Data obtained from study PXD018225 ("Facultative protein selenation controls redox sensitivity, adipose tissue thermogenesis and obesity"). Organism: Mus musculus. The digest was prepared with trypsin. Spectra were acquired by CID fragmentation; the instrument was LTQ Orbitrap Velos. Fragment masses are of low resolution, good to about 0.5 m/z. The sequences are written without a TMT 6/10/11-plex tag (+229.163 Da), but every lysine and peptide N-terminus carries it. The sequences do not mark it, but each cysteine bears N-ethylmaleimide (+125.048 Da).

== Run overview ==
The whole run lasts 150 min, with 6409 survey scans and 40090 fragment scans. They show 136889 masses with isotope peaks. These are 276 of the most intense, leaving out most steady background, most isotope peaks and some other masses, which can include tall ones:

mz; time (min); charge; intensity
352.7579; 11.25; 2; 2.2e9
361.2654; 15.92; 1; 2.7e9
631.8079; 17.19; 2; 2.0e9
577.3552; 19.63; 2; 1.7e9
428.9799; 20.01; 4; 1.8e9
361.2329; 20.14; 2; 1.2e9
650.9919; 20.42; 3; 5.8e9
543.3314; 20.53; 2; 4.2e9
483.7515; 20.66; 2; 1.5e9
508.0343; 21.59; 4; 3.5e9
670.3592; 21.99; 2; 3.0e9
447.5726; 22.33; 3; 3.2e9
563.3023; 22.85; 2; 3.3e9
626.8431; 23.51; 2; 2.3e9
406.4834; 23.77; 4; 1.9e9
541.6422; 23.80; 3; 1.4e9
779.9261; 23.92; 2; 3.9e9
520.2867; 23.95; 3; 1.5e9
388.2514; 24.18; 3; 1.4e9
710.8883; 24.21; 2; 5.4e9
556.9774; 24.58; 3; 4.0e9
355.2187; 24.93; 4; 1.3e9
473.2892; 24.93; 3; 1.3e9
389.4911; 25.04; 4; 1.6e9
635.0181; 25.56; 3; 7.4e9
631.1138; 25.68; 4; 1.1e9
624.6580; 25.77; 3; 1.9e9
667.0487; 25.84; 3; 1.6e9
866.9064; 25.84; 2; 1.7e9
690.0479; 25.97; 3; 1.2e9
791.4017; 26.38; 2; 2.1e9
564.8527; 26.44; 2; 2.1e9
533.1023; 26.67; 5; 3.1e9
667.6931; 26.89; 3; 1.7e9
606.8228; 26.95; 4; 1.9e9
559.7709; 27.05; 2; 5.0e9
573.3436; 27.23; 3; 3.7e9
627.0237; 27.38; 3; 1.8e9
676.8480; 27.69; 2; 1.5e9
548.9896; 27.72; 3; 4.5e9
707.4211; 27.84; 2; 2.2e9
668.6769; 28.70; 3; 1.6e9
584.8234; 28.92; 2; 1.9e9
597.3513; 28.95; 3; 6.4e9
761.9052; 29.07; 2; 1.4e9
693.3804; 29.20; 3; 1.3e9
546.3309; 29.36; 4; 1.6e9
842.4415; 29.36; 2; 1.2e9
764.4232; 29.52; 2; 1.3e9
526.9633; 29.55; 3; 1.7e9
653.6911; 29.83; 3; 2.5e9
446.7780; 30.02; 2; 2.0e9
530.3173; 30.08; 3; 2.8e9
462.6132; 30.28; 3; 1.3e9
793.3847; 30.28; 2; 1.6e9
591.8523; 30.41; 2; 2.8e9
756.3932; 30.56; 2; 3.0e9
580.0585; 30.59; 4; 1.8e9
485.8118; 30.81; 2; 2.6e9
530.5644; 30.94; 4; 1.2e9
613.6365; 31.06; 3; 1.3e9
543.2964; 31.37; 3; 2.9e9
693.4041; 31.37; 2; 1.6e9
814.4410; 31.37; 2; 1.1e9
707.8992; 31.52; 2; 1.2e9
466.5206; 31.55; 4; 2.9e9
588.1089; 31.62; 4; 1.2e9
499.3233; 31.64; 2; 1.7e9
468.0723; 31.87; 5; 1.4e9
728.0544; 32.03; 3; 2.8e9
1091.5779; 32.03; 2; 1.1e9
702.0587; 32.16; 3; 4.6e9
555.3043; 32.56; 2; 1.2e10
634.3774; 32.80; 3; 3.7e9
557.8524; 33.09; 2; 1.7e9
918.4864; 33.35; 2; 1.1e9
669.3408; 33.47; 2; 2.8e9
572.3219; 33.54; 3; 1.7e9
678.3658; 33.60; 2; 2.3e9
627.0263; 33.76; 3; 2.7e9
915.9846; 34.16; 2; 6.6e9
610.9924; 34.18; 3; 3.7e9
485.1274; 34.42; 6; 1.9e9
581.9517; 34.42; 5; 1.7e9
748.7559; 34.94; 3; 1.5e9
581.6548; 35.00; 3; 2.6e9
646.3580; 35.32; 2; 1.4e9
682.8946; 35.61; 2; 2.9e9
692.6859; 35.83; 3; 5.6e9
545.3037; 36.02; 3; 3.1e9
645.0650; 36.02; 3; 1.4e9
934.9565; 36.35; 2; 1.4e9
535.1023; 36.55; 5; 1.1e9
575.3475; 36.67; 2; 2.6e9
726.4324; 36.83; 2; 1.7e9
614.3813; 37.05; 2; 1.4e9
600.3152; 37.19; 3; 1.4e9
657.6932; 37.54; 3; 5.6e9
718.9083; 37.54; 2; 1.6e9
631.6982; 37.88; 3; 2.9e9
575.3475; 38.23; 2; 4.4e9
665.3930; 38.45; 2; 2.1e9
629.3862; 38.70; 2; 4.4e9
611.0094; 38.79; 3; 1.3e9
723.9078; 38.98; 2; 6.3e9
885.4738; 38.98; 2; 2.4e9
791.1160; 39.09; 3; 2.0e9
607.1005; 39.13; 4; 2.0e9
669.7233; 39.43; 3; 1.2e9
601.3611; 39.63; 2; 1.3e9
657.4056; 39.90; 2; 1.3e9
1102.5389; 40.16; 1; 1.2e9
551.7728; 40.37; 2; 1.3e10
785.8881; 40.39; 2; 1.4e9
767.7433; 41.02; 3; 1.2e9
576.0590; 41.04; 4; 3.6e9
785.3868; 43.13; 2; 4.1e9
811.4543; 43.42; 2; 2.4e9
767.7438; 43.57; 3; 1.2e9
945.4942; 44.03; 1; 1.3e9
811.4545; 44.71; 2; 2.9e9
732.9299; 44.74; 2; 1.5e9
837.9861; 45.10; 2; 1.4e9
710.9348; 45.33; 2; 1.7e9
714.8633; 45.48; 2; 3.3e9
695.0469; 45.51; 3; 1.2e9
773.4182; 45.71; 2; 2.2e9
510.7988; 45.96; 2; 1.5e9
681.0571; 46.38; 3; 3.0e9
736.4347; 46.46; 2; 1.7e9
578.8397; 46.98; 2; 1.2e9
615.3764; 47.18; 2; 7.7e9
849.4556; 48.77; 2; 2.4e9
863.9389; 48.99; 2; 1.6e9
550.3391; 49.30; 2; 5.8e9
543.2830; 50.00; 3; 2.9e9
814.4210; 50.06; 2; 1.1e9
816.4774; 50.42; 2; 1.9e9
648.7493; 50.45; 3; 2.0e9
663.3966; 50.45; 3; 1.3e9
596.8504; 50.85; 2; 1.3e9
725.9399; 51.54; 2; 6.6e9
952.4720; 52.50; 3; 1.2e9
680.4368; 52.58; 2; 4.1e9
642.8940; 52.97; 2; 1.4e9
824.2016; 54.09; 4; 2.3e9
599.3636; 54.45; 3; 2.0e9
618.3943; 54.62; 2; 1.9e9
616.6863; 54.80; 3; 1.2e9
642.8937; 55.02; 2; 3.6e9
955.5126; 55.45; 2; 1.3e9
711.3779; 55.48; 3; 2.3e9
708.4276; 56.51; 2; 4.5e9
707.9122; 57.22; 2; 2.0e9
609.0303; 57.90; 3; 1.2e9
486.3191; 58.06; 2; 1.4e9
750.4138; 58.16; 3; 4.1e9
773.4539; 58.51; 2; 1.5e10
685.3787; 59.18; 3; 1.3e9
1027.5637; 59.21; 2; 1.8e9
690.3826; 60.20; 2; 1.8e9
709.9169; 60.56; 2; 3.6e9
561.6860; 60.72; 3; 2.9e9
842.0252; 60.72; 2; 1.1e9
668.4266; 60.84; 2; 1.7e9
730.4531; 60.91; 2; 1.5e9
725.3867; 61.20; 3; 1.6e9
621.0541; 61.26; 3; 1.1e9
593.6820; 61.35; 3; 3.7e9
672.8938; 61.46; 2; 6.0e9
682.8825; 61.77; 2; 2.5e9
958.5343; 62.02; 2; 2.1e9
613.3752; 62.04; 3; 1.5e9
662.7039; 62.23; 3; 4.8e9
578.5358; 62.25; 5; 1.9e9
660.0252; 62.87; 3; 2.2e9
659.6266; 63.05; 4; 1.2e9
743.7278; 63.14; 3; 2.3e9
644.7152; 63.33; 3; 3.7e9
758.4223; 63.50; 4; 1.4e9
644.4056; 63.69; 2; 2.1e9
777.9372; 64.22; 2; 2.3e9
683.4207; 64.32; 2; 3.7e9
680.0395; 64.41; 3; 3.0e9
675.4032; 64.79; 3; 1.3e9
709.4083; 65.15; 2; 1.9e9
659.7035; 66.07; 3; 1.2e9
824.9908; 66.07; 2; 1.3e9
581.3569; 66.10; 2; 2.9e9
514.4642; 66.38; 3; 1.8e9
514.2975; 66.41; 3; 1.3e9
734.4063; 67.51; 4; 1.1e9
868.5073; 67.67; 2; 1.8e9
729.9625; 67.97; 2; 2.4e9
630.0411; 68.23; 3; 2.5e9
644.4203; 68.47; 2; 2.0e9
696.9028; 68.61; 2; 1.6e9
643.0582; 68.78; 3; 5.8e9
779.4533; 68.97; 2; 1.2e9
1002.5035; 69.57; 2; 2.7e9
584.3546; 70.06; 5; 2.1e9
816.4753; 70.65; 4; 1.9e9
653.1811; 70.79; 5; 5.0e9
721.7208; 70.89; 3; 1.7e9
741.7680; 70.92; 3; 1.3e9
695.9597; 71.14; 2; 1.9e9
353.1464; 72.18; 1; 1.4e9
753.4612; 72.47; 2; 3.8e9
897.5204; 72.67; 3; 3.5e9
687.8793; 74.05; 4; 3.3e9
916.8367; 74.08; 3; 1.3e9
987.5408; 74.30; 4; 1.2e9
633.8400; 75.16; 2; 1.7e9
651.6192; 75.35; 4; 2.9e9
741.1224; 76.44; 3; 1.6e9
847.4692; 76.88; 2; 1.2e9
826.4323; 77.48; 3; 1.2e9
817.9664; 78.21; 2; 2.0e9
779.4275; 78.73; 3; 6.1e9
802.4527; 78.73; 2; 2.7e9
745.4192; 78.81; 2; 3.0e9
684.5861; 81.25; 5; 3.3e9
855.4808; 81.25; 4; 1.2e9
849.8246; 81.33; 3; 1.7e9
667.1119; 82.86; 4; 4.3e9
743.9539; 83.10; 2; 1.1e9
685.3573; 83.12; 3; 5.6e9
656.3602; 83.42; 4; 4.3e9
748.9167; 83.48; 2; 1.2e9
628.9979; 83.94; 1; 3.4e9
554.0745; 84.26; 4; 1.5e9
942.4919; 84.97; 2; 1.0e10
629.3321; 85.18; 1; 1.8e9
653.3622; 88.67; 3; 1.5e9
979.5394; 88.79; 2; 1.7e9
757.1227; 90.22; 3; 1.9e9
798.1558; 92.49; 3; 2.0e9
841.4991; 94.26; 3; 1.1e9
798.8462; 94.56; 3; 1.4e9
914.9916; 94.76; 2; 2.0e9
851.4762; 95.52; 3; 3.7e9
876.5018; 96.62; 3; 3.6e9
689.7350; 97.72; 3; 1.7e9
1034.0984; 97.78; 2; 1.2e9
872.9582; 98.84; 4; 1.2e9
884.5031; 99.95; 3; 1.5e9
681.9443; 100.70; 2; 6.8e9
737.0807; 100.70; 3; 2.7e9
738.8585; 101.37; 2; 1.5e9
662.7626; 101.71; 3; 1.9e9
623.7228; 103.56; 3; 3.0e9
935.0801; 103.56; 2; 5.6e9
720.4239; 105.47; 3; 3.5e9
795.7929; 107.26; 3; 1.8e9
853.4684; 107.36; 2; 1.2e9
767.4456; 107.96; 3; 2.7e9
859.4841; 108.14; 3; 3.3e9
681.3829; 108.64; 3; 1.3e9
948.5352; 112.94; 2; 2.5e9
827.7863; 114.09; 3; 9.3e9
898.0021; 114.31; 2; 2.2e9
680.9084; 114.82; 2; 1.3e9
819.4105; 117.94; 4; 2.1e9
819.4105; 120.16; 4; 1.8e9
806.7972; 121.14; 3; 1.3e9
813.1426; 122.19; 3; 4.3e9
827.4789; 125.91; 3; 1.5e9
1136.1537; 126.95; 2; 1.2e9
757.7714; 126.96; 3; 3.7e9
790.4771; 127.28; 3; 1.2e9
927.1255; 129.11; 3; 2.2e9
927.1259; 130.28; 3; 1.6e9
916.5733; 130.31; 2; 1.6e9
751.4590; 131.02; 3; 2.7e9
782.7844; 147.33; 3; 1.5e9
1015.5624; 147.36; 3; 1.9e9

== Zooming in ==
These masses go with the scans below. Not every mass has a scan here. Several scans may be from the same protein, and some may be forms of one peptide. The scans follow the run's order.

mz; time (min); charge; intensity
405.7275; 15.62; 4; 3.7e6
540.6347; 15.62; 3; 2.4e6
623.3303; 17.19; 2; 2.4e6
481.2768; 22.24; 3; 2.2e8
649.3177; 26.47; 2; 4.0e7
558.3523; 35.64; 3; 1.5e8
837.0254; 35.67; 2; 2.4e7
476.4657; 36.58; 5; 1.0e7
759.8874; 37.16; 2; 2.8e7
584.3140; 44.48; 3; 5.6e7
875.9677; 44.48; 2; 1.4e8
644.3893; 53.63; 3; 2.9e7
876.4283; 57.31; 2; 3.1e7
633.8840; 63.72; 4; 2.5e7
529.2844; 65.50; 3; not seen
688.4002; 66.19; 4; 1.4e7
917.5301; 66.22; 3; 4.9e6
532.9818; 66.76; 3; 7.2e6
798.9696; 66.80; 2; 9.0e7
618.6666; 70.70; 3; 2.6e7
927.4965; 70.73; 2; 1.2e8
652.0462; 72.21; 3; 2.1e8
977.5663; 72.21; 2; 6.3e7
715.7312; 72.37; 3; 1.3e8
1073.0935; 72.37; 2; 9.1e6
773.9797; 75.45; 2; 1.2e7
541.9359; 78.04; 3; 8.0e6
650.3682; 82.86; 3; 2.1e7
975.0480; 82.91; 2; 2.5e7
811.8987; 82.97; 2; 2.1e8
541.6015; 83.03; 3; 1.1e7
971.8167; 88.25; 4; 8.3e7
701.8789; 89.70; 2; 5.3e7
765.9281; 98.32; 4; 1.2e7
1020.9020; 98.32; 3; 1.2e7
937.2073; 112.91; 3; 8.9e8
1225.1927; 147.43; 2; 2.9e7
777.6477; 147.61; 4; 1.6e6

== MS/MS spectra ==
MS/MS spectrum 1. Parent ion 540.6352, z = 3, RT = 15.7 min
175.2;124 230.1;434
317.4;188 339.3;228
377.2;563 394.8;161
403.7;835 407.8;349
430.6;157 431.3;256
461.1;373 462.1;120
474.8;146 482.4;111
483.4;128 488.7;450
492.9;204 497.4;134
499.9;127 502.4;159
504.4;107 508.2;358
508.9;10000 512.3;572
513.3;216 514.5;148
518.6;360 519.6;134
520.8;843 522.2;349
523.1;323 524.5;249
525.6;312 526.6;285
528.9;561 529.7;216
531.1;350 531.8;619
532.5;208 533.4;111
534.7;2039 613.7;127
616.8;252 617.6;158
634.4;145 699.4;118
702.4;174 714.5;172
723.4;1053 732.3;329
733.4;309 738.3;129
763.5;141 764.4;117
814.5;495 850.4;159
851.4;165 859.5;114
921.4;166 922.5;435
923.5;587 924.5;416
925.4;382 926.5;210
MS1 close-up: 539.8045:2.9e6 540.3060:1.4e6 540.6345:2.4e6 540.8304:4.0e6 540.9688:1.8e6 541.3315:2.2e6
Peptide call: RLAEDEAFQRR
Conf.: very strong, 99%
From: Plectin (Plec, Q9QXS1)
Assignments:
y5^2: 339.3
y6^2: 403.7
b5^2: 407.8
parent-18^3: 534.7
b10^2: 723.4
b5: 814.5

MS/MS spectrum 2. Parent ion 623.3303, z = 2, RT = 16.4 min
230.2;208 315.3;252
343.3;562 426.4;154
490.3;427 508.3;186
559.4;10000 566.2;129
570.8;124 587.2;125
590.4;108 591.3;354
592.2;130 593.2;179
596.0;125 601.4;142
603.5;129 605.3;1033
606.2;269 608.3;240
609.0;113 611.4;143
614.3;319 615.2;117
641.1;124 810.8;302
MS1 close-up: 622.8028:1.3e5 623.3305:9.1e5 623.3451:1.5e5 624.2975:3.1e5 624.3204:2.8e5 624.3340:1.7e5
Peptide call: not identified

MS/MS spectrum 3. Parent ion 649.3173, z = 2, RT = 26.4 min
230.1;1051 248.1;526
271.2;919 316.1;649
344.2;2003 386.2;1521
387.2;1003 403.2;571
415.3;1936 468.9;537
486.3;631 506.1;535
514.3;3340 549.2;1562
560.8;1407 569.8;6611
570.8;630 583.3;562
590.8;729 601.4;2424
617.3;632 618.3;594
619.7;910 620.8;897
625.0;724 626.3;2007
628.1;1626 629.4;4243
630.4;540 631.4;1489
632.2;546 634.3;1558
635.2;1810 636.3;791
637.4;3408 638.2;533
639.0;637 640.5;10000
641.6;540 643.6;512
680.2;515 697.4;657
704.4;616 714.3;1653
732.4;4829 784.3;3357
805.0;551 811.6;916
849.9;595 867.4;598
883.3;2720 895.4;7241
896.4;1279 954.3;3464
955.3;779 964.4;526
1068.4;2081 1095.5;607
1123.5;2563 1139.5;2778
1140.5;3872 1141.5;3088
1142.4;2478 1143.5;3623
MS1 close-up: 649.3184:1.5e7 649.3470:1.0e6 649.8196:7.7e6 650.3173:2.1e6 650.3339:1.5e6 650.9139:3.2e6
Peptide call: NAVSMYCR
Conf.: very strong, 99%
From: Protein FAM91A1 (Fam91a1, Q3UVG3)
Assignments:
a1: 316.1
b1: 344.2
y2: 403.2
b2: 415.3
a3: 486.3
b3: 514.3
y3-17: 549.2
b4-18: 583.3
b4: 601.4
parent-18^2: 640.5
y4-17: 680.2
y4: 697.4
a5: 704.4
b5-18: 714.3
b5: 732.4
y5: 784.3
a6: 867.4
y6: 883.3
b6: 895.4
b6 iso1: 896.4
y7: 954.3
y7 iso1: 955.3
a7: 1095.5
b7: 1123.5

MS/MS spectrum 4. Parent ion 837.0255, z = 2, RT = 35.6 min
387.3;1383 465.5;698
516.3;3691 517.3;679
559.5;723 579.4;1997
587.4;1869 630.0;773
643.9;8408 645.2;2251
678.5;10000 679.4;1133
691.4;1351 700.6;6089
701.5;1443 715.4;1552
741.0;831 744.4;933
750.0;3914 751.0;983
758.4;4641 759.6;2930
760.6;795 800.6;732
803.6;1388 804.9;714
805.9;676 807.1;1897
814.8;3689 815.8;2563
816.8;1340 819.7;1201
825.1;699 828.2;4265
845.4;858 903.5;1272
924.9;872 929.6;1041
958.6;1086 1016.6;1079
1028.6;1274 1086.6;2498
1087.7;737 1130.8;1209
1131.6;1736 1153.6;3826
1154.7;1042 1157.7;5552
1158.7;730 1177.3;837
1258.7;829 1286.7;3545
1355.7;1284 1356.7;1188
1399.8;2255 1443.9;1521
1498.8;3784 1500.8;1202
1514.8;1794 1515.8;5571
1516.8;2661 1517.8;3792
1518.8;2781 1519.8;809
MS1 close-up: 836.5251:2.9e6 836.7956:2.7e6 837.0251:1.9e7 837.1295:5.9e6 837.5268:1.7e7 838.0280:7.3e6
Peptide call: KQITVEELVR
Conf.: very strong, 99%
From: Plectin (Plec, Q9QXS1)
Assignments:
y3: 387.3
y4: 516.3
y4 iso1: 517.3
a1: 559.5
b6^2: 579.4
b1: 587.4
b7^2: 643.9
y5: 645.2
b8^2: 700.6
b2: 715.4
y6: 744.4
b9^2: 750.0
a3: 800.6
parent-18^2: 828.2
y7: 845.4
b4: 929.6
y8: 958.6
b5: 1028.6
y9: 1086.6
y9 iso1: 1087.7
b6: 1157.7
b6 iso1: 1158.7
b7: 1286.7
b8: 1399.8
b9: 1498.8

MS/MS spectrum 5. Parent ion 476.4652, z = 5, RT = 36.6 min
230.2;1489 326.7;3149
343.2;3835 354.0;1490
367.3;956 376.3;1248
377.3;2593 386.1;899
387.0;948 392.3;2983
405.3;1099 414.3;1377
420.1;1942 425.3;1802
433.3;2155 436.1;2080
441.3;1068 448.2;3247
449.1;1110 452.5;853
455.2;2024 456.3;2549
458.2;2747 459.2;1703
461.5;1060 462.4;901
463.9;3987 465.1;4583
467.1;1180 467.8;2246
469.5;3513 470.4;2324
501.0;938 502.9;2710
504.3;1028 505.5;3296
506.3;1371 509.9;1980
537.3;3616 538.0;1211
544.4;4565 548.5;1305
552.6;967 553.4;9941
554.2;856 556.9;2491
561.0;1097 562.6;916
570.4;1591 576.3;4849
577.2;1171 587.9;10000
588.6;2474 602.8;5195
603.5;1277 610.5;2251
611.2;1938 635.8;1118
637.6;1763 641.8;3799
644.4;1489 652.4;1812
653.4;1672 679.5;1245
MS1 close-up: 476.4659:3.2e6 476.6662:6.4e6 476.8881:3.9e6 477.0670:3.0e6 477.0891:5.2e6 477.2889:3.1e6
Peptide call: LRGEFDGTVTFHHPVLPAR
Conf.: strong, 95%
From: Regulator of MON1-CCZ1 complex (Rmc1, Q8VC42)
Assignments:
y6^2: 326.7
y3 or b1: 343.2
y4: 456.3
y8^2: 463.9
y9^2 or y5-18: 537.3
b8^2: 553.4
b13^3: 576.3
y10^2: 587.9
b9^2: 602.8
y11^2: 637.6
b15^3: 641.8
y6: 652.4

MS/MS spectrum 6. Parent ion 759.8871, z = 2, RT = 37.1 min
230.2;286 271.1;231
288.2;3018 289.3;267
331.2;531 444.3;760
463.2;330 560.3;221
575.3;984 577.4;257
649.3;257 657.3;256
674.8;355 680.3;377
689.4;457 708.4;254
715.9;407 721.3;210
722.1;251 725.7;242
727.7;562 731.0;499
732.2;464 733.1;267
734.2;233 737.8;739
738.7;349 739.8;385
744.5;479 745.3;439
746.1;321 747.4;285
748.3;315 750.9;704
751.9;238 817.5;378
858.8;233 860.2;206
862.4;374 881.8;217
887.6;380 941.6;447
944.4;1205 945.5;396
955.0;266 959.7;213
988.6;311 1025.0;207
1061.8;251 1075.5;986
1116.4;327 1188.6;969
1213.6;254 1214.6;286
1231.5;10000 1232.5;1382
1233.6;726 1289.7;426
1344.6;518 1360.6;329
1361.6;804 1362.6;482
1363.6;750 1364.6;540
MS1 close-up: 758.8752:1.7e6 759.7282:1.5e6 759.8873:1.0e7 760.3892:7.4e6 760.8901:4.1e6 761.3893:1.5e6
Peptide call: TLMGQCQDLR
Conf.: very strong, 99%
From: Rho guanine nucleotide exchange factor 6 (Arhgef6, Q8K4I3)
Assignments:
y2-17: 271.1
y2: 288.2
b1: 331.2
b2: 444.3
b3: 575.3
parent-18^2: 750.9
y7: 944.4
y7 iso1: 945.5
b6: 988.6
y8: 1075.5
b7: 1116.4
y9: 1188.6
b8-18: 1213.6
b8-17: 1214.6
b8: 1231.5
b8 iso1: 1232.5
b9: 1344.6

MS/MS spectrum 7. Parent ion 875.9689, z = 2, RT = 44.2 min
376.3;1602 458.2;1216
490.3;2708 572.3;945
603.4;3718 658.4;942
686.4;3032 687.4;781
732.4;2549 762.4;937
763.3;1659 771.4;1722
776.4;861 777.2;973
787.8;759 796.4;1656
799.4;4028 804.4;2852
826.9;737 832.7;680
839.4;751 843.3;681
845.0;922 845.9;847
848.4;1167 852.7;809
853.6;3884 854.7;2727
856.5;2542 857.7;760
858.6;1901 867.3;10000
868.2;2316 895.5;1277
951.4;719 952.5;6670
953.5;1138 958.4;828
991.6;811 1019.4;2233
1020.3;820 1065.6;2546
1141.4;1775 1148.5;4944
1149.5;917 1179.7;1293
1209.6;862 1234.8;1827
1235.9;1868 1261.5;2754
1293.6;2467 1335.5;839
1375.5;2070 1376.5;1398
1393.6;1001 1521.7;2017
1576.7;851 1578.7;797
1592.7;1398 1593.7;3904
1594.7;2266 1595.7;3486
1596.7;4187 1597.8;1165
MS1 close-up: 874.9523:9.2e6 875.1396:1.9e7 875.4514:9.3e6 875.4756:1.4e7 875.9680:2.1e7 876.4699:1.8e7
Peptide call: CNNLGYEINK
Conf.: very strong, 99%
From: Lipoprotein lipase (Lpl, P11152)
Assignments:
y1: 376.3
b1: 458.2
y2: 490.3
b2: 572.3
y3: 603.4
a3: 658.4
b3: 686.4
b3 iso1: 687.4
y4: 732.4
a4: 771.4
b4: 799.4
b5-17: 839.4
b5: 856.5
parent-18^2: 867.3
y5: 895.5
y6: 952.5
y6 iso1: 953.5
b6: 1019.4
b6 iso1: 1020.3
y7: 1065.6
b7: 1148.5
b7 iso1: 1149.5
y8: 1179.7
b8: 1261.5
y9: 1293.6
b9: 1375.5
b9 iso1: 1376.5

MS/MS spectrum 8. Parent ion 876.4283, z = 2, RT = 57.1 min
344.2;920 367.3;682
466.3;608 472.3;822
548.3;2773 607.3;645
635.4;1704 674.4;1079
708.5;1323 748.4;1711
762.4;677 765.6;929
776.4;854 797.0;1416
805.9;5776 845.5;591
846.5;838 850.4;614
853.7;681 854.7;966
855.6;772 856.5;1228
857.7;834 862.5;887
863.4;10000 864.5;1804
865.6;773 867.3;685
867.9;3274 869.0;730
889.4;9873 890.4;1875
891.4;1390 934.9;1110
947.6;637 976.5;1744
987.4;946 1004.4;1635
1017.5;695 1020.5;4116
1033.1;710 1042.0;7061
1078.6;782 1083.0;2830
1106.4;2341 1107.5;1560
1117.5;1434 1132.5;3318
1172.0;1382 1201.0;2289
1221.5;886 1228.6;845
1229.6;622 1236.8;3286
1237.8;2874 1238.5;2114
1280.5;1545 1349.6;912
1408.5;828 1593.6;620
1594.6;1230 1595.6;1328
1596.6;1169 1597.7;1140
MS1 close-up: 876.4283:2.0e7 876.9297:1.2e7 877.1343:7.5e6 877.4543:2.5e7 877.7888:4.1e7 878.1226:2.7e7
Peptide call: NQYIDLMNQCR
Conf.: very strong, 99%
From: Protein FAM91A1 (Fam91a1, Q3UVG3)
Assignments:
b1: 344.2
b2: 472.3
a3: 607.3
b3: 635.4
b4: 748.4
y5: 776.4
b5-18: 845.5
b5-17: 846.5
b5: 863.4
b5 iso1: 864.5
parent-18^2: 867.3
y6: 889.4
y6 iso1: 890.4
b6: 976.5
y7-17: 987.4
y7: 1004.4
y8: 1117.5
b8: 1221.5
y9: 1280.5
b9: 1349.6
y10: 1408.5

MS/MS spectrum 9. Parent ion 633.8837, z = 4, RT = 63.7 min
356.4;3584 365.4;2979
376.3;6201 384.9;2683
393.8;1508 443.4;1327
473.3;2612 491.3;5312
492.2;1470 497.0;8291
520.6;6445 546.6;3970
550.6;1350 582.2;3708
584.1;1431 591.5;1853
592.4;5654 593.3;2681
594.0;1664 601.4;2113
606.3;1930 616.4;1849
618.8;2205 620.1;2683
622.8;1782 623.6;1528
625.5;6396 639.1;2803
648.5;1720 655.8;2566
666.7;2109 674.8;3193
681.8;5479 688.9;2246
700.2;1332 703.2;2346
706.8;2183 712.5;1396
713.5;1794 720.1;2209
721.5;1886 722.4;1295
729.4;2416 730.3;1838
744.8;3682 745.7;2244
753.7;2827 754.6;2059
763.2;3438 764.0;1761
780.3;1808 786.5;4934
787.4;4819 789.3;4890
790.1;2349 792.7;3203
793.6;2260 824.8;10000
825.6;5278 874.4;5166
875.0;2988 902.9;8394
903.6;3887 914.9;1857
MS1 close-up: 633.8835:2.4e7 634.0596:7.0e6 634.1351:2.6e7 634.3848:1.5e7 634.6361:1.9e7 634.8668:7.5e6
Peptide call: GRLPLLLVANAGTAAVGHTDK
Conf.: very strong, 99%
From: Pyridoxal-dependent decarboxylase domain-containing protein 1 (Pdxdc1, Q99K01)
Assignments:
y1: 376.3
b2 or y6^2: 443.4
y2-18: 473.3
y2: 491.3
y2 iso1: 492.2
b7^2: 497.0
b8^2: 546.6
b9^2: 582.2
y3: 592.4
b10^2: 639.1
b11^2: 674.8
b19^3: 681.8
b12^2: 703.2
y13^2: 721.5
y4: 729.4
b13^2: 753.7
y5: 786.5
b14^2: 789.3
b15^2: 824.8
b16^2: 874.4
b17^2: 902.9

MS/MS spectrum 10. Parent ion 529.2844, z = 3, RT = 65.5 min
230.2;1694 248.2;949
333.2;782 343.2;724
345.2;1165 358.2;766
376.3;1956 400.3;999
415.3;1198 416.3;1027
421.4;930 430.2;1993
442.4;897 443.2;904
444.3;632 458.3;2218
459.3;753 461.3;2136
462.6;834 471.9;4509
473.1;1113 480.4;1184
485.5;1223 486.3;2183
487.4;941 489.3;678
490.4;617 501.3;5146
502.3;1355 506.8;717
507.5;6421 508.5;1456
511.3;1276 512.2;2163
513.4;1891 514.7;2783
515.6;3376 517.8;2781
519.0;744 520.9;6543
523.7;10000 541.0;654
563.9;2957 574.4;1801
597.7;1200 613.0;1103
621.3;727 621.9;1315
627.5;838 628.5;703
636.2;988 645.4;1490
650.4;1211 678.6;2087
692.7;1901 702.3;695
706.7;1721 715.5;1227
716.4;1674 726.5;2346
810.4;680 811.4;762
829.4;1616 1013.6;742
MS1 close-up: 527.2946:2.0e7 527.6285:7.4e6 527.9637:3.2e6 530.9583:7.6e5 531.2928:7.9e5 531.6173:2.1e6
Peptide call: QECDIARAVAR
Conf.: weak, 55%
Alternative assignments: something unlisted, weak, 45%
From: Junctophilin-1 (Jph1, Q9ET80), if the peptide is right
Assignments:
y3: 345.2
b1: 358.2
b6^2: 507.5
parent-18^3: 523.7
b8^2: 621.3
b10^2: 706.7
b3: 715.5

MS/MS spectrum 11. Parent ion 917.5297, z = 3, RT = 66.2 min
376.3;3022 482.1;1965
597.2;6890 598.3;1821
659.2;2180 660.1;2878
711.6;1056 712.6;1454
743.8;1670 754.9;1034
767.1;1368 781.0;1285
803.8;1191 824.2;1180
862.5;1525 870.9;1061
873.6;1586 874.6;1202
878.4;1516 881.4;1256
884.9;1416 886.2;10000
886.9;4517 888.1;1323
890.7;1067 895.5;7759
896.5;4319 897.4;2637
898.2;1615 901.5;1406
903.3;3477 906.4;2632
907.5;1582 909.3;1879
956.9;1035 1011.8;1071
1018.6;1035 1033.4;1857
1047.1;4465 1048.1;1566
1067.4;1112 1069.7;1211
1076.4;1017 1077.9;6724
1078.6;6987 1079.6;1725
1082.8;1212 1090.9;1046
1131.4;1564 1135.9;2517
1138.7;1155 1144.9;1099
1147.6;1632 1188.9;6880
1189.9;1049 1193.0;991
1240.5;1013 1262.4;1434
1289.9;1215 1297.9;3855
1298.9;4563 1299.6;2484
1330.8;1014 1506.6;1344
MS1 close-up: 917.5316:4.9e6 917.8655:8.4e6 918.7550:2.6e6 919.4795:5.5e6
Peptide call: HDDPALTLVAGLTSNKPADK
Conf.: very strong, 98%
From: Pyridoxal-dependent decarboxylase domain-containing protein 1 (Pdxdc1, Q99K01)
Assignments:
y1: 376.3
b2: 482.1
b3: 597.2
b3 iso1: 598.3
y4: 659.2
b11^2 or y8^2: 660.1
y11^2: 781.0
b6: 878.4
y13^2: 886.2
y17^2: 1077.9
y19^2: 1193.0

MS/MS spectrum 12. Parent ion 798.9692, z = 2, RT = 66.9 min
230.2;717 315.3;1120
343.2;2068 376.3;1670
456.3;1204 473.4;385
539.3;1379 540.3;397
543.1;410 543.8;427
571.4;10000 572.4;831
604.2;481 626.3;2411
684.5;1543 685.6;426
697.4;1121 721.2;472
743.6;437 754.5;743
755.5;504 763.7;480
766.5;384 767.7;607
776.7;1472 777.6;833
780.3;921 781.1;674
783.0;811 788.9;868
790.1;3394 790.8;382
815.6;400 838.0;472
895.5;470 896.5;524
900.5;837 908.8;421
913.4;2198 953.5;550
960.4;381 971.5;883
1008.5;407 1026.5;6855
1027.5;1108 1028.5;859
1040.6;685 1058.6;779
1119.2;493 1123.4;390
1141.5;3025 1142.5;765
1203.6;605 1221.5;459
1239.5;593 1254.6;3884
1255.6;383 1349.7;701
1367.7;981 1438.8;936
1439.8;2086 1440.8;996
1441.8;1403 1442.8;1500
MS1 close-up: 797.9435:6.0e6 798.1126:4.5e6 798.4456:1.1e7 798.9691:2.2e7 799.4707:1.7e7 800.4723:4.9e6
Peptide call: ILDLDTASYK
Conf.: very strong, 99%
From: Growth arrest-specific protein 6 (Gas6, Q61592)
Assignments:
a1: 315.3
b1: 343.2
y1: 376.3
b2: 456.3
y2: 539.3
y2 iso1: 540.3
b3 or y8^2: 571.4
y3: 626.3
b4: 684.5
b4 iso1: 685.6
y4: 697.4
parent-18^2: 790.1
y6-18: 895.5
y6-17: 896.5
b6: 900.5
y6: 913.4
b7-18: 953.5
b7: 971.5
y7-18: 1008.5
y7: 1026.5
y7 iso1: 1027.5
b8-18: 1040.6
b8: 1058.6
y8: 1141.5
y8 iso1: 1142.5
b9-18: 1203.6
b9: 1221.5
y9: 1254.6
y9 iso1: 1255.6

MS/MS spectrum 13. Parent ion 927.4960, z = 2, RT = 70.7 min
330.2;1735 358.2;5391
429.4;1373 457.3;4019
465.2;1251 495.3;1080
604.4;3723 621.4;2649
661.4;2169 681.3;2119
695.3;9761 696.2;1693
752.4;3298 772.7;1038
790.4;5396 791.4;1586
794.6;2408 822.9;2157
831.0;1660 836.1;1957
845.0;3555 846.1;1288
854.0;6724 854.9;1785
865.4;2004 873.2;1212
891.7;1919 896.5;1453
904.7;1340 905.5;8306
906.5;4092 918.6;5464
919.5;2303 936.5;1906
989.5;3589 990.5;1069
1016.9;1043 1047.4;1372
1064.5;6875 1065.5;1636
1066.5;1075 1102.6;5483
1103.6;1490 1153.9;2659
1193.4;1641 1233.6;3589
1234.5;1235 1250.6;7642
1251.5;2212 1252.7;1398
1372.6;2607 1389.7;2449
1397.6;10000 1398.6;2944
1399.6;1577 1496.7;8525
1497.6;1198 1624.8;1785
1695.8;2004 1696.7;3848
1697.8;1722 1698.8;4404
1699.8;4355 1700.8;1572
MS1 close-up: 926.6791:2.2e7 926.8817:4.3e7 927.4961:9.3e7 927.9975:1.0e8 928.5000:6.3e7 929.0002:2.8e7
Peptide call: QVFGEQALMRPTTF
Conf.: very strong, 99%
From: Regulator of MON1-CCZ1 complex (Rmc1, Q8VC42)
Assignments:
a1: 330.2
b1: 358.2
a2: 429.4
b2: 457.3
y4: 465.2
b3: 604.4
y5: 621.4
b4: 661.4
b10^2: 695.3
y6: 752.4
b5: 790.4
b5 iso1: 791.4
b12^2: 794.6
b13^2: 845.0
y7: 865.4
parent-18^2: 918.6
y8: 936.5
b7: 989.5
b7 iso1: 990.5
y9-17: 1047.4
y9: 1064.5
y9 iso1: 1065.5
b8: 1102.6
b8 iso1: 1103.6
b9: 1233.6
b9 iso1: 1234.5
y11: 1250.6
y11 iso1: 1251.5
b10-17: 1372.6
b10: 1389.7
y12: 1397.6
y12 iso1: 1398.6
y13: 1496.7
y13 iso1: 1497.6

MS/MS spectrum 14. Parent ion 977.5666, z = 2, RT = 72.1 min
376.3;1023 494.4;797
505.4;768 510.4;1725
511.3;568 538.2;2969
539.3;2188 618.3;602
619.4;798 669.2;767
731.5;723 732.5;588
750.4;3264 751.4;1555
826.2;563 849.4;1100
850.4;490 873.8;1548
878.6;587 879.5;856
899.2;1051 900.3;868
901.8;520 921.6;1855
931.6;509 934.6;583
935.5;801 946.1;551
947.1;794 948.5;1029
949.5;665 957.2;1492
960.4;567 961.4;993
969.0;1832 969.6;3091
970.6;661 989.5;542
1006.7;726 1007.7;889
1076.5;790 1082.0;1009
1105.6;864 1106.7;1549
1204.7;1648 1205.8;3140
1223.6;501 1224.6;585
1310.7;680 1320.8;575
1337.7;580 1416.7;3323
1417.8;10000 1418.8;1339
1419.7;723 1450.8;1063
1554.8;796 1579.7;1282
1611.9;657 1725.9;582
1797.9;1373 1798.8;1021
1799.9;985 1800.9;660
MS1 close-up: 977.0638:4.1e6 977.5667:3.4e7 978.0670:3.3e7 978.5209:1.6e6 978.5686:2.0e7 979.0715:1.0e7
Peptide call: NGHPDVVQFLLEK
Conf.: very strong, 99%
From: NAD-capped RNA hydrolase NUDT12 (Nudt12, Q9DCN1)
Assignments:
y1: 376.3
y2: 505.4
a3: 510.4
b3: 538.2
y4: 731.5
b5: 750.4
b5 iso1: 751.4
b6: 849.4
b6 iso1: 850.4
y5: 878.6
b7: 948.5
b7 iso1: 949.5
y6-17: 989.5
y6: 1006.7
b8: 1076.5
y7: 1105.6
y8: 1204.7
b9: 1223.6
y10: 1416.7

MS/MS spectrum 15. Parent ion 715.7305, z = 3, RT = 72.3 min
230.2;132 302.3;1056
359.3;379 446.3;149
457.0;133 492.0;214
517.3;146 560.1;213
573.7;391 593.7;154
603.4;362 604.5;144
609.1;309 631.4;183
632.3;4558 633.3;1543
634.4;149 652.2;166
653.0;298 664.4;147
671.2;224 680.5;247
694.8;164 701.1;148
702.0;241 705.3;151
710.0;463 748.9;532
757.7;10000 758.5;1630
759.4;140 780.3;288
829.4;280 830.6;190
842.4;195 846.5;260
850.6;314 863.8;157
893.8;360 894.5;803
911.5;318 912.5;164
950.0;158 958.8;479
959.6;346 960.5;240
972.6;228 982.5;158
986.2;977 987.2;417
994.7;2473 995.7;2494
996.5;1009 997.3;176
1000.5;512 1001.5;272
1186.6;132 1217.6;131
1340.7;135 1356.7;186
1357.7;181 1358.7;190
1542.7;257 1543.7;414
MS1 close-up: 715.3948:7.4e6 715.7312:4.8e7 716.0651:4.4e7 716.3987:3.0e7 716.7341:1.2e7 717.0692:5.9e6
Peptide call: ESADPLSAWLQDAKR
Conf.: very strong, 99%
From: Plectin (Plec, Q9QXS1)
Assignments:
y3^2: 302.3
b1: 359.3
b3: 517.3
y7^2: 573.7
y3: 603.4
y3 iso1: 604.5
y8^2: 609.1
b4: 632.3
b4 iso1: 633.3
parent-18^3: 710.0
y11^2: 757.7
y5-17: 829.4
y5-17 iso1: 830.6
b6: 842.4
y5: 846.5
y13^2: 850.6
b7-18: 911.5
b7-18 iso1: 912.5
b14^2: 986.2
b8: 1000.5
b8 iso1: 1001.5
b9: 1186.6
b12: 1542.7

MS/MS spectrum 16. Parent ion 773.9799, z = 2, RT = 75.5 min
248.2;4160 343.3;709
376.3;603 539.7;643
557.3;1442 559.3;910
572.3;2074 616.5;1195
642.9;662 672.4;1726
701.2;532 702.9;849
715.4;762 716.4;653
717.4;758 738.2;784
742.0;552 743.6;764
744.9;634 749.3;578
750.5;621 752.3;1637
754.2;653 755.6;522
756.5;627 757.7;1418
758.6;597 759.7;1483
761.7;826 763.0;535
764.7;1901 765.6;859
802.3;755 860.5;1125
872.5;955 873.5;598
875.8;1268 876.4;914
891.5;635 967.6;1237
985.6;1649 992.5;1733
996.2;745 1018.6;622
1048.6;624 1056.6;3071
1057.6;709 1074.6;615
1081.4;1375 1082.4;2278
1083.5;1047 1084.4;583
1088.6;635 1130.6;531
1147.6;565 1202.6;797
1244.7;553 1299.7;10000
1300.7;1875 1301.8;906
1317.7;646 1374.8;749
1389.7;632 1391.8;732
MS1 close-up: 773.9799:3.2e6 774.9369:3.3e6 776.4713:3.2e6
Peptide call: ISELEALVSK
Conf.: strong, 90%
From: Coiled-coil domain-containing protein 110 (Ccdc110, Q3V125)
Assignments:
b1: 343.3
y1: 376.3
b3: 559.3
b4: 672.4
parent-18^2: 764.7
b6: 872.5
b6 iso1: 873.5
b7-18: 967.6
b7: 985.6

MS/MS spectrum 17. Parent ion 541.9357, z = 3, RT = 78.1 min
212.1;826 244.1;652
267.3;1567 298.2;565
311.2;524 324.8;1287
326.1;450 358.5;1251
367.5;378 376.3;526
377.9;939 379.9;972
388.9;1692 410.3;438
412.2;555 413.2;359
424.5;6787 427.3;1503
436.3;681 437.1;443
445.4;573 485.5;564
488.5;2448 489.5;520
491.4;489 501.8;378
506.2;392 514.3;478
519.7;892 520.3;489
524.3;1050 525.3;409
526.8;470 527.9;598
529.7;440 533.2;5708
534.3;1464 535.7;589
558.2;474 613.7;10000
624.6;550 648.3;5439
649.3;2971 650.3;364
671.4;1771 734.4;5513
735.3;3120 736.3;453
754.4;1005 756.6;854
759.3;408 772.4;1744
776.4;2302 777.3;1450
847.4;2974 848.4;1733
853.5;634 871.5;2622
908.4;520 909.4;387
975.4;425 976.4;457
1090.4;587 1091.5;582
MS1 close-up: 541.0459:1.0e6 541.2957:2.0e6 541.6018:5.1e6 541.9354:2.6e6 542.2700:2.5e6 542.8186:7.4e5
Peptide call: ECFLQDPFNR at M+1
Conf.: very strong, 99%
From: Mitochondrial intermediate peptidase (Mipep, A6H611)
Assignments:
y4^2: 267.3
y5^2: 324.8
y6-18^2: 379.9
y6^2: 388.9
b4^2: 424.5
y3: 436.3
y7^2: 445.4
b5^2: 488.5
y4: 533.2
y4 iso1: 534.3
y5: 648.3
y5 iso1: 649.3
b3: 734.4
b3 iso1: 735.3
y6-17: 759.3
y6: 776.4
y6 iso1: 777.3
b4: 847.4
b4 iso1: 848.4
y7-18: 871.5
b5: 975.4
b6: 1090.4

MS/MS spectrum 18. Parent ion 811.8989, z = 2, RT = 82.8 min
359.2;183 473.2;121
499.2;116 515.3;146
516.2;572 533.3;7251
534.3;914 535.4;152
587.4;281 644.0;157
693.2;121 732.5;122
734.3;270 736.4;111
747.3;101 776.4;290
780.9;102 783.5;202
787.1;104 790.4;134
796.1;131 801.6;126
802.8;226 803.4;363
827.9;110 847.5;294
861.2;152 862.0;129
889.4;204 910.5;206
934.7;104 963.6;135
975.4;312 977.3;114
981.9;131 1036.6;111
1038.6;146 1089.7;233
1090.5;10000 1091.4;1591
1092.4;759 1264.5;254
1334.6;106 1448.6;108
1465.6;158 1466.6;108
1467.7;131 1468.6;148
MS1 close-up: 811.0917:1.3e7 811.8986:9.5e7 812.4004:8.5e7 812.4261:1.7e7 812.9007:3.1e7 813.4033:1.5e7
Peptide call: ECFLQDPFNR
Conf.: very strong, 99%
From: Mitochondrial intermediate peptidase (Mipep, A6H611)
Assignments:
y4-17: 516.2
y4: 533.3
y4 iso1: 534.3
b2: 587.4
b3: 734.3
y6: 776.4
parent-18^2: 802.8
b4: 847.5
y7: 889.4
b5: 975.4
b6: 1090.5
b6 iso1: 1091.4
y9: 1264.5
b8: 1334.6
b9: 1448.6

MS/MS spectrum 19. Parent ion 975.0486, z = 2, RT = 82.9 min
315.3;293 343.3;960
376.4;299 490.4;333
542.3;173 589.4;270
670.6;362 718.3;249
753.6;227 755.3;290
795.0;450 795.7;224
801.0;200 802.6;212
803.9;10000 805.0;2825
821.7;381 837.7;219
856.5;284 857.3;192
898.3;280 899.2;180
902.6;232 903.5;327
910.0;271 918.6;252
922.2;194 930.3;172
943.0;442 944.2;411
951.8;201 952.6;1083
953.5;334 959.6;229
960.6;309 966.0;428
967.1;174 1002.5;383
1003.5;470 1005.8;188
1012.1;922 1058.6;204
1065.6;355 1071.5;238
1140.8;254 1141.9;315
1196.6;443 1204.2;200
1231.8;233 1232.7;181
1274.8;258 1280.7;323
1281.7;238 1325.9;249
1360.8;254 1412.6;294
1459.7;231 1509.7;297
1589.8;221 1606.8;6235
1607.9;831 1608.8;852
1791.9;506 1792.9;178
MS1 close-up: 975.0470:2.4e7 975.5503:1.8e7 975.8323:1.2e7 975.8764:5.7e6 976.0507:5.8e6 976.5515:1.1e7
Peptide call: IPPSEMFLSEVNK
Conf.: very strong, 99%
From: Cysteine--tRNA ligase, cytoplasmic (Cars1, Q9ER72)
Assignments:
a1: 315.3
b1: 343.3
y1: 376.4
y2: 490.4
y3: 589.4
y4: 718.3
y11^2: 755.3
y12^2: 803.9
a6: 856.5
y6: 918.6
parent-18^2: 966.0
y7: 1065.6
y8: 1196.6
b10: 1360.8
y10: 1412.6
b11: 1459.7
y11: 1509.7
y12-17: 1589.8
y12: 1606.8
y12 iso1: 1607.9

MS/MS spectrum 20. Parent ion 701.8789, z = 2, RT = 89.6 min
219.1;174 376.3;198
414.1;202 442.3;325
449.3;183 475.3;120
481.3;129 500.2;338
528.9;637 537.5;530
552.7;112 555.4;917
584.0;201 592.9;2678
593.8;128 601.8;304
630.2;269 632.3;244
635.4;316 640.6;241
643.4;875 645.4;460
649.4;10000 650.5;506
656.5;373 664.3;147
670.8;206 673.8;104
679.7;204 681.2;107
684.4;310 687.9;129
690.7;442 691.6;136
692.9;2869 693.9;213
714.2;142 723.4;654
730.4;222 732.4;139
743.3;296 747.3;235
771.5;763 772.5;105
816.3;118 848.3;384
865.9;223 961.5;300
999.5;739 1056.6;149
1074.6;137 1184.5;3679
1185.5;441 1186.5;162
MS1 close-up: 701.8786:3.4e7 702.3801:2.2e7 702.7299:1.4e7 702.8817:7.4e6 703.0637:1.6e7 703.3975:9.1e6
Peptide call: IVITDCGQLS
Conf.: very strong, 99%
From: Peptidyl-prolyl cis-trans isomerase F, mitochondrial (Ppif, Q99KR7)
Assignments:
y2: 219.1
b2: 442.3
b3-18: 537.5
b3: 555.4
y5: 632.3
b4: 656.5
parent-18^2: 692.9
y6: 747.3
b5: 771.5
b5 iso1: 772.5
y7: 848.3
y8: 961.5
b6: 999.5
b8: 1184.5
b8 iso1: 1185.5

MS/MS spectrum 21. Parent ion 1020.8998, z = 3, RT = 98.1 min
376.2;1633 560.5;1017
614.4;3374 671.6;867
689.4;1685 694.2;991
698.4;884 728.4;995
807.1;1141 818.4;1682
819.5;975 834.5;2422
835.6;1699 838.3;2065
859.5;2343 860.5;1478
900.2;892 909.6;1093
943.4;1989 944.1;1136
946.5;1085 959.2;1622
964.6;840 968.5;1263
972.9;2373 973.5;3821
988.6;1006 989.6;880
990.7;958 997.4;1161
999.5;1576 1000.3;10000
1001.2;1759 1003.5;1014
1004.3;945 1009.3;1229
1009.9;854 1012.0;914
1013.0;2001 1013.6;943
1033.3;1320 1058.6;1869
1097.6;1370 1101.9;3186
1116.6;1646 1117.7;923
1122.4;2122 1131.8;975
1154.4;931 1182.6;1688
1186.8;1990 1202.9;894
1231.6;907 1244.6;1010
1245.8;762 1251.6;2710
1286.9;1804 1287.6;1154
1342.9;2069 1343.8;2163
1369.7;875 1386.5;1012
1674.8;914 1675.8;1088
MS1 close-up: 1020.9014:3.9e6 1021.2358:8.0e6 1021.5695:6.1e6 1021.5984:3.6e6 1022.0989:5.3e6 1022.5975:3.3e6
Peptide call: RGLFGVPELSTPEGFQVAQEEALK
Conf.: very strong, 99%
From: Mitochondrial intermediate peptidase (Mipep, A6H611)
Assignments:
y1: 376.2
y4: 689.4
b13^2: 807.1
y5: 818.4
y5 iso1: 819.5
b6: 859.5
b6 iso1: 860.5
b15-18^2: 900.2
y6: 946.5
b16^2: 972.9
y16^2: 988.6
y7-18: 999.5
b17-18^2: 1013.6
y18^2: 1101.9
y8: 1116.6
y8 iso1: 1117.7
b20^2: 1186.8
y9: 1244.6
y9 iso1: 1245.8
b21^2: 1251.6
b22^2: 1286.9
b11-17: 1369.7
y13: 1674.8
y13 iso1: 1675.8

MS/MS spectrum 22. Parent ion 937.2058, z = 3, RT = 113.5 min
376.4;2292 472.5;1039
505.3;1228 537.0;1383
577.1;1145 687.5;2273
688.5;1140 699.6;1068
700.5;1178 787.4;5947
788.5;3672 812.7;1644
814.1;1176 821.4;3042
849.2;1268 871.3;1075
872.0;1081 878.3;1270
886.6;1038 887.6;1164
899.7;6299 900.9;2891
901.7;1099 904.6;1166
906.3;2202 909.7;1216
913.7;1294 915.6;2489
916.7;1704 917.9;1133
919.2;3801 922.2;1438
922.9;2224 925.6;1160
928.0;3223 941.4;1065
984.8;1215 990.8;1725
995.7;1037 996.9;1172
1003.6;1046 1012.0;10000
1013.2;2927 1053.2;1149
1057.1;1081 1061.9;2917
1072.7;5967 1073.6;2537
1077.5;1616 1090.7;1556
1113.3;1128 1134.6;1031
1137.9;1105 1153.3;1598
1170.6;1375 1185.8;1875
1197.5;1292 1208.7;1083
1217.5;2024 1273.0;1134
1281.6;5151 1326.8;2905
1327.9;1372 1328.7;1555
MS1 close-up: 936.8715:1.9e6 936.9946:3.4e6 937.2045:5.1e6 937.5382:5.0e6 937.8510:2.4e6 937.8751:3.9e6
Peptide call: CITDPQTGLCLLPLKEK
Conf.: very strong, 99%
From: Plectin (Plec, Q9QXS1)
Assignments:
y1: 376.4
y2: 505.3
y5^2: 537.0
b4: 787.4
b4 iso1: 788.5
y10^2: 849.2
y11^2: 899.7
y13^2: 1012.0
y5: 1072.7
y5 iso1: 1073.6
b15^2: 1153.3
b8: 1170.6
y6: 1185.8

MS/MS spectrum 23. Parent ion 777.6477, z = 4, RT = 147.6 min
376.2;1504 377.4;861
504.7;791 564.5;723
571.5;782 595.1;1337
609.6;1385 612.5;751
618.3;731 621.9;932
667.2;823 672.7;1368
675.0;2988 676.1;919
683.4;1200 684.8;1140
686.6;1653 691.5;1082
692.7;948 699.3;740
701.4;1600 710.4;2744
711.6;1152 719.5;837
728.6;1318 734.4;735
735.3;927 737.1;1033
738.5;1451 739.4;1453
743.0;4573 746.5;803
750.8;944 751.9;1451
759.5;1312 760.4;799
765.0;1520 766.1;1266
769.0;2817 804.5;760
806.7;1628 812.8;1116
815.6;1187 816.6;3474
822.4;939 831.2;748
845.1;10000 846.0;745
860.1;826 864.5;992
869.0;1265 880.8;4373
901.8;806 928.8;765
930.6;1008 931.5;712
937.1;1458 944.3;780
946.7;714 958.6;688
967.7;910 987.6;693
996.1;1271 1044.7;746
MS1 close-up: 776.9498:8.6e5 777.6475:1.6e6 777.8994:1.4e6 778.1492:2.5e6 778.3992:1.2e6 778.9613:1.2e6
Peptide call: FPPGMFTCLAGFIEPGETIEDAVRR
Conf.: very strong, 99%
From: NAD-capped RNA hydrolase NUDT12 (Nudt12, Q9DCN1)
Assignments:
b3: 571.5
y12^2: 686.6
y13^2: 743.0
b5: 759.5
b5 iso1: 760.4
y14^2: 816.6
y15^2: 845.1
b13-18^2: 860.1
b13^2: 869.0
y16^2: 880.8
y17^2: 937.1

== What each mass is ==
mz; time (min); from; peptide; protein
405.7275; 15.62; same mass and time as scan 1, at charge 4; RLAEDEAFQRR; Plec
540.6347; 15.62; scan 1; RLAEDEAFQRR; Plec
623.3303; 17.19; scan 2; not assigned; -
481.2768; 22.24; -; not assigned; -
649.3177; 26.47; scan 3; NAVSMYCR; Fam91a1
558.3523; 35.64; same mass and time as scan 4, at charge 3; KQITVEELVR; Plec
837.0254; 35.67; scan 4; KQITVEELVR; Plec
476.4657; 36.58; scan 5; LRGEFDGTVTFHHPVLPAR; Rmc1
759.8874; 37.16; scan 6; TLMGQCQDLR; Arhgef6
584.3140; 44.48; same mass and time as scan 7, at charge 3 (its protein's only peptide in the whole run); CNNLGYEINK; Lpl (rests on one peptide)
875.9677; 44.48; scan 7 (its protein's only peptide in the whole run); CNNLGYEINK; Lpl (rests on one peptide)
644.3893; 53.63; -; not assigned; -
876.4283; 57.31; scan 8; NQYIDLMNQCR; Fam91a1
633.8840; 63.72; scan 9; GRLPLLLVANAGTAAVGHTDK; Pdxdc1
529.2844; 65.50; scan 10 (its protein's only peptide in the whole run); QECDIARAVAR (uncertain); Jph1, if the peptide is right (rests on one peptide)
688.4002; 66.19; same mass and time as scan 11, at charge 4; HDDPALTLVAGLTSNKPADK; Pdxdc1
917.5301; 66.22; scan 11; HDDPALTLVAGLTSNKPADK; Pdxdc1
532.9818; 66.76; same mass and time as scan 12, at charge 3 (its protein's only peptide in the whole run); ILDLDTASYK; Gas6 (rests on one peptide)
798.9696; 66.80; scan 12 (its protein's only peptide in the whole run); ILDLDTASYK; Gas6 (rests on one peptide)
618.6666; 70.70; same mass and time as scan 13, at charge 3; QVFGEQALMRPTTF; Rmc1
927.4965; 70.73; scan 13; QVFGEQALMRPTTF; Rmc1
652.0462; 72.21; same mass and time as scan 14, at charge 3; NGHPDVVQFLLEK; Nudt12
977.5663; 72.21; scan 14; NGHPDVVQFLLEK; Nudt12
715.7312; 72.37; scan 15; ESADPLSAWLQDAKR; Plec
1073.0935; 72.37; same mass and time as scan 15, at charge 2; ESADPLSAWLQDAKR; Plec
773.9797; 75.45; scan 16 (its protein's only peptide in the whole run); ISELEALVSK; Ccdc110 (rests on one peptide)
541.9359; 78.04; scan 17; ECFLQDPFNR at M+1; Mipep
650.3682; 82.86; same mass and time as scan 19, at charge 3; IPPSEMFLSEVNK; Cars1
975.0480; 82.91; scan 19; IPPSEMFLSEVNK; Cars1
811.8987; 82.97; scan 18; ECFLQDPFNR; Mipep
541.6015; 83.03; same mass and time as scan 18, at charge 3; ECFLQDPFNR; Mipep
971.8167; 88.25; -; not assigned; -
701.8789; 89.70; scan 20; IVITDCGQLS; Ppif
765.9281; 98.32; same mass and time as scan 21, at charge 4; RGLFGVPELSTPEGFQVAQEEALK; Mipep
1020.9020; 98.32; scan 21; RGLFGVPELSTPEGFQVAQEEALK; Mipep
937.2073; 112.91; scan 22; CITDPQTGLCLLPLKEK; Plec
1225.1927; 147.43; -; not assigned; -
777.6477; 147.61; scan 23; FPPGMFTCLAGFIEPGETIEDAVRR; Nudt12

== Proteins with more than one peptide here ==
- Scans 1, 4, 15 and 22: 4 peptides of Plectin (Plec, Q9QXS1). These scans cover residues 1359-1373, 2013-2023, 4034-4043 and 4252-4268 of its 4691 residues.
- Scans 3 and 8: 2 peptides of Protein FAM91A1 (Fam91a1, Q3UVG3). These scans cover residues 132-142 and 284-291 of its 837 residues.
- Scans 5 and 13: 2 peptides of Regulator of MON1-CCZ1 complex (Rmc1, Q8VC42). These scans cover residues 292-310 and 644-657 of its 657 residues.
- Scans 9 and 11: 2 peptides of Pyridoxal-dependent decarboxylase domain-containing protein 1 (Pdxdc1, Q99K01). These scans cover residues 232-252 and 316-335 of its 787 residues.
- Scans 14 and 23: 2 peptides of NAD-capped RNA hydrolase NUDT12 (Nudt12, Q9DCN1). These scans cover residues 56-68 and 345-369 of its 462 residues.
- Scans 17, 18 and 21: 2 peptides of Mitochondrial intermediate peptidase (Mipep, A6H611). These scans cover residues 61-84 and 646-655 of its 711 residues.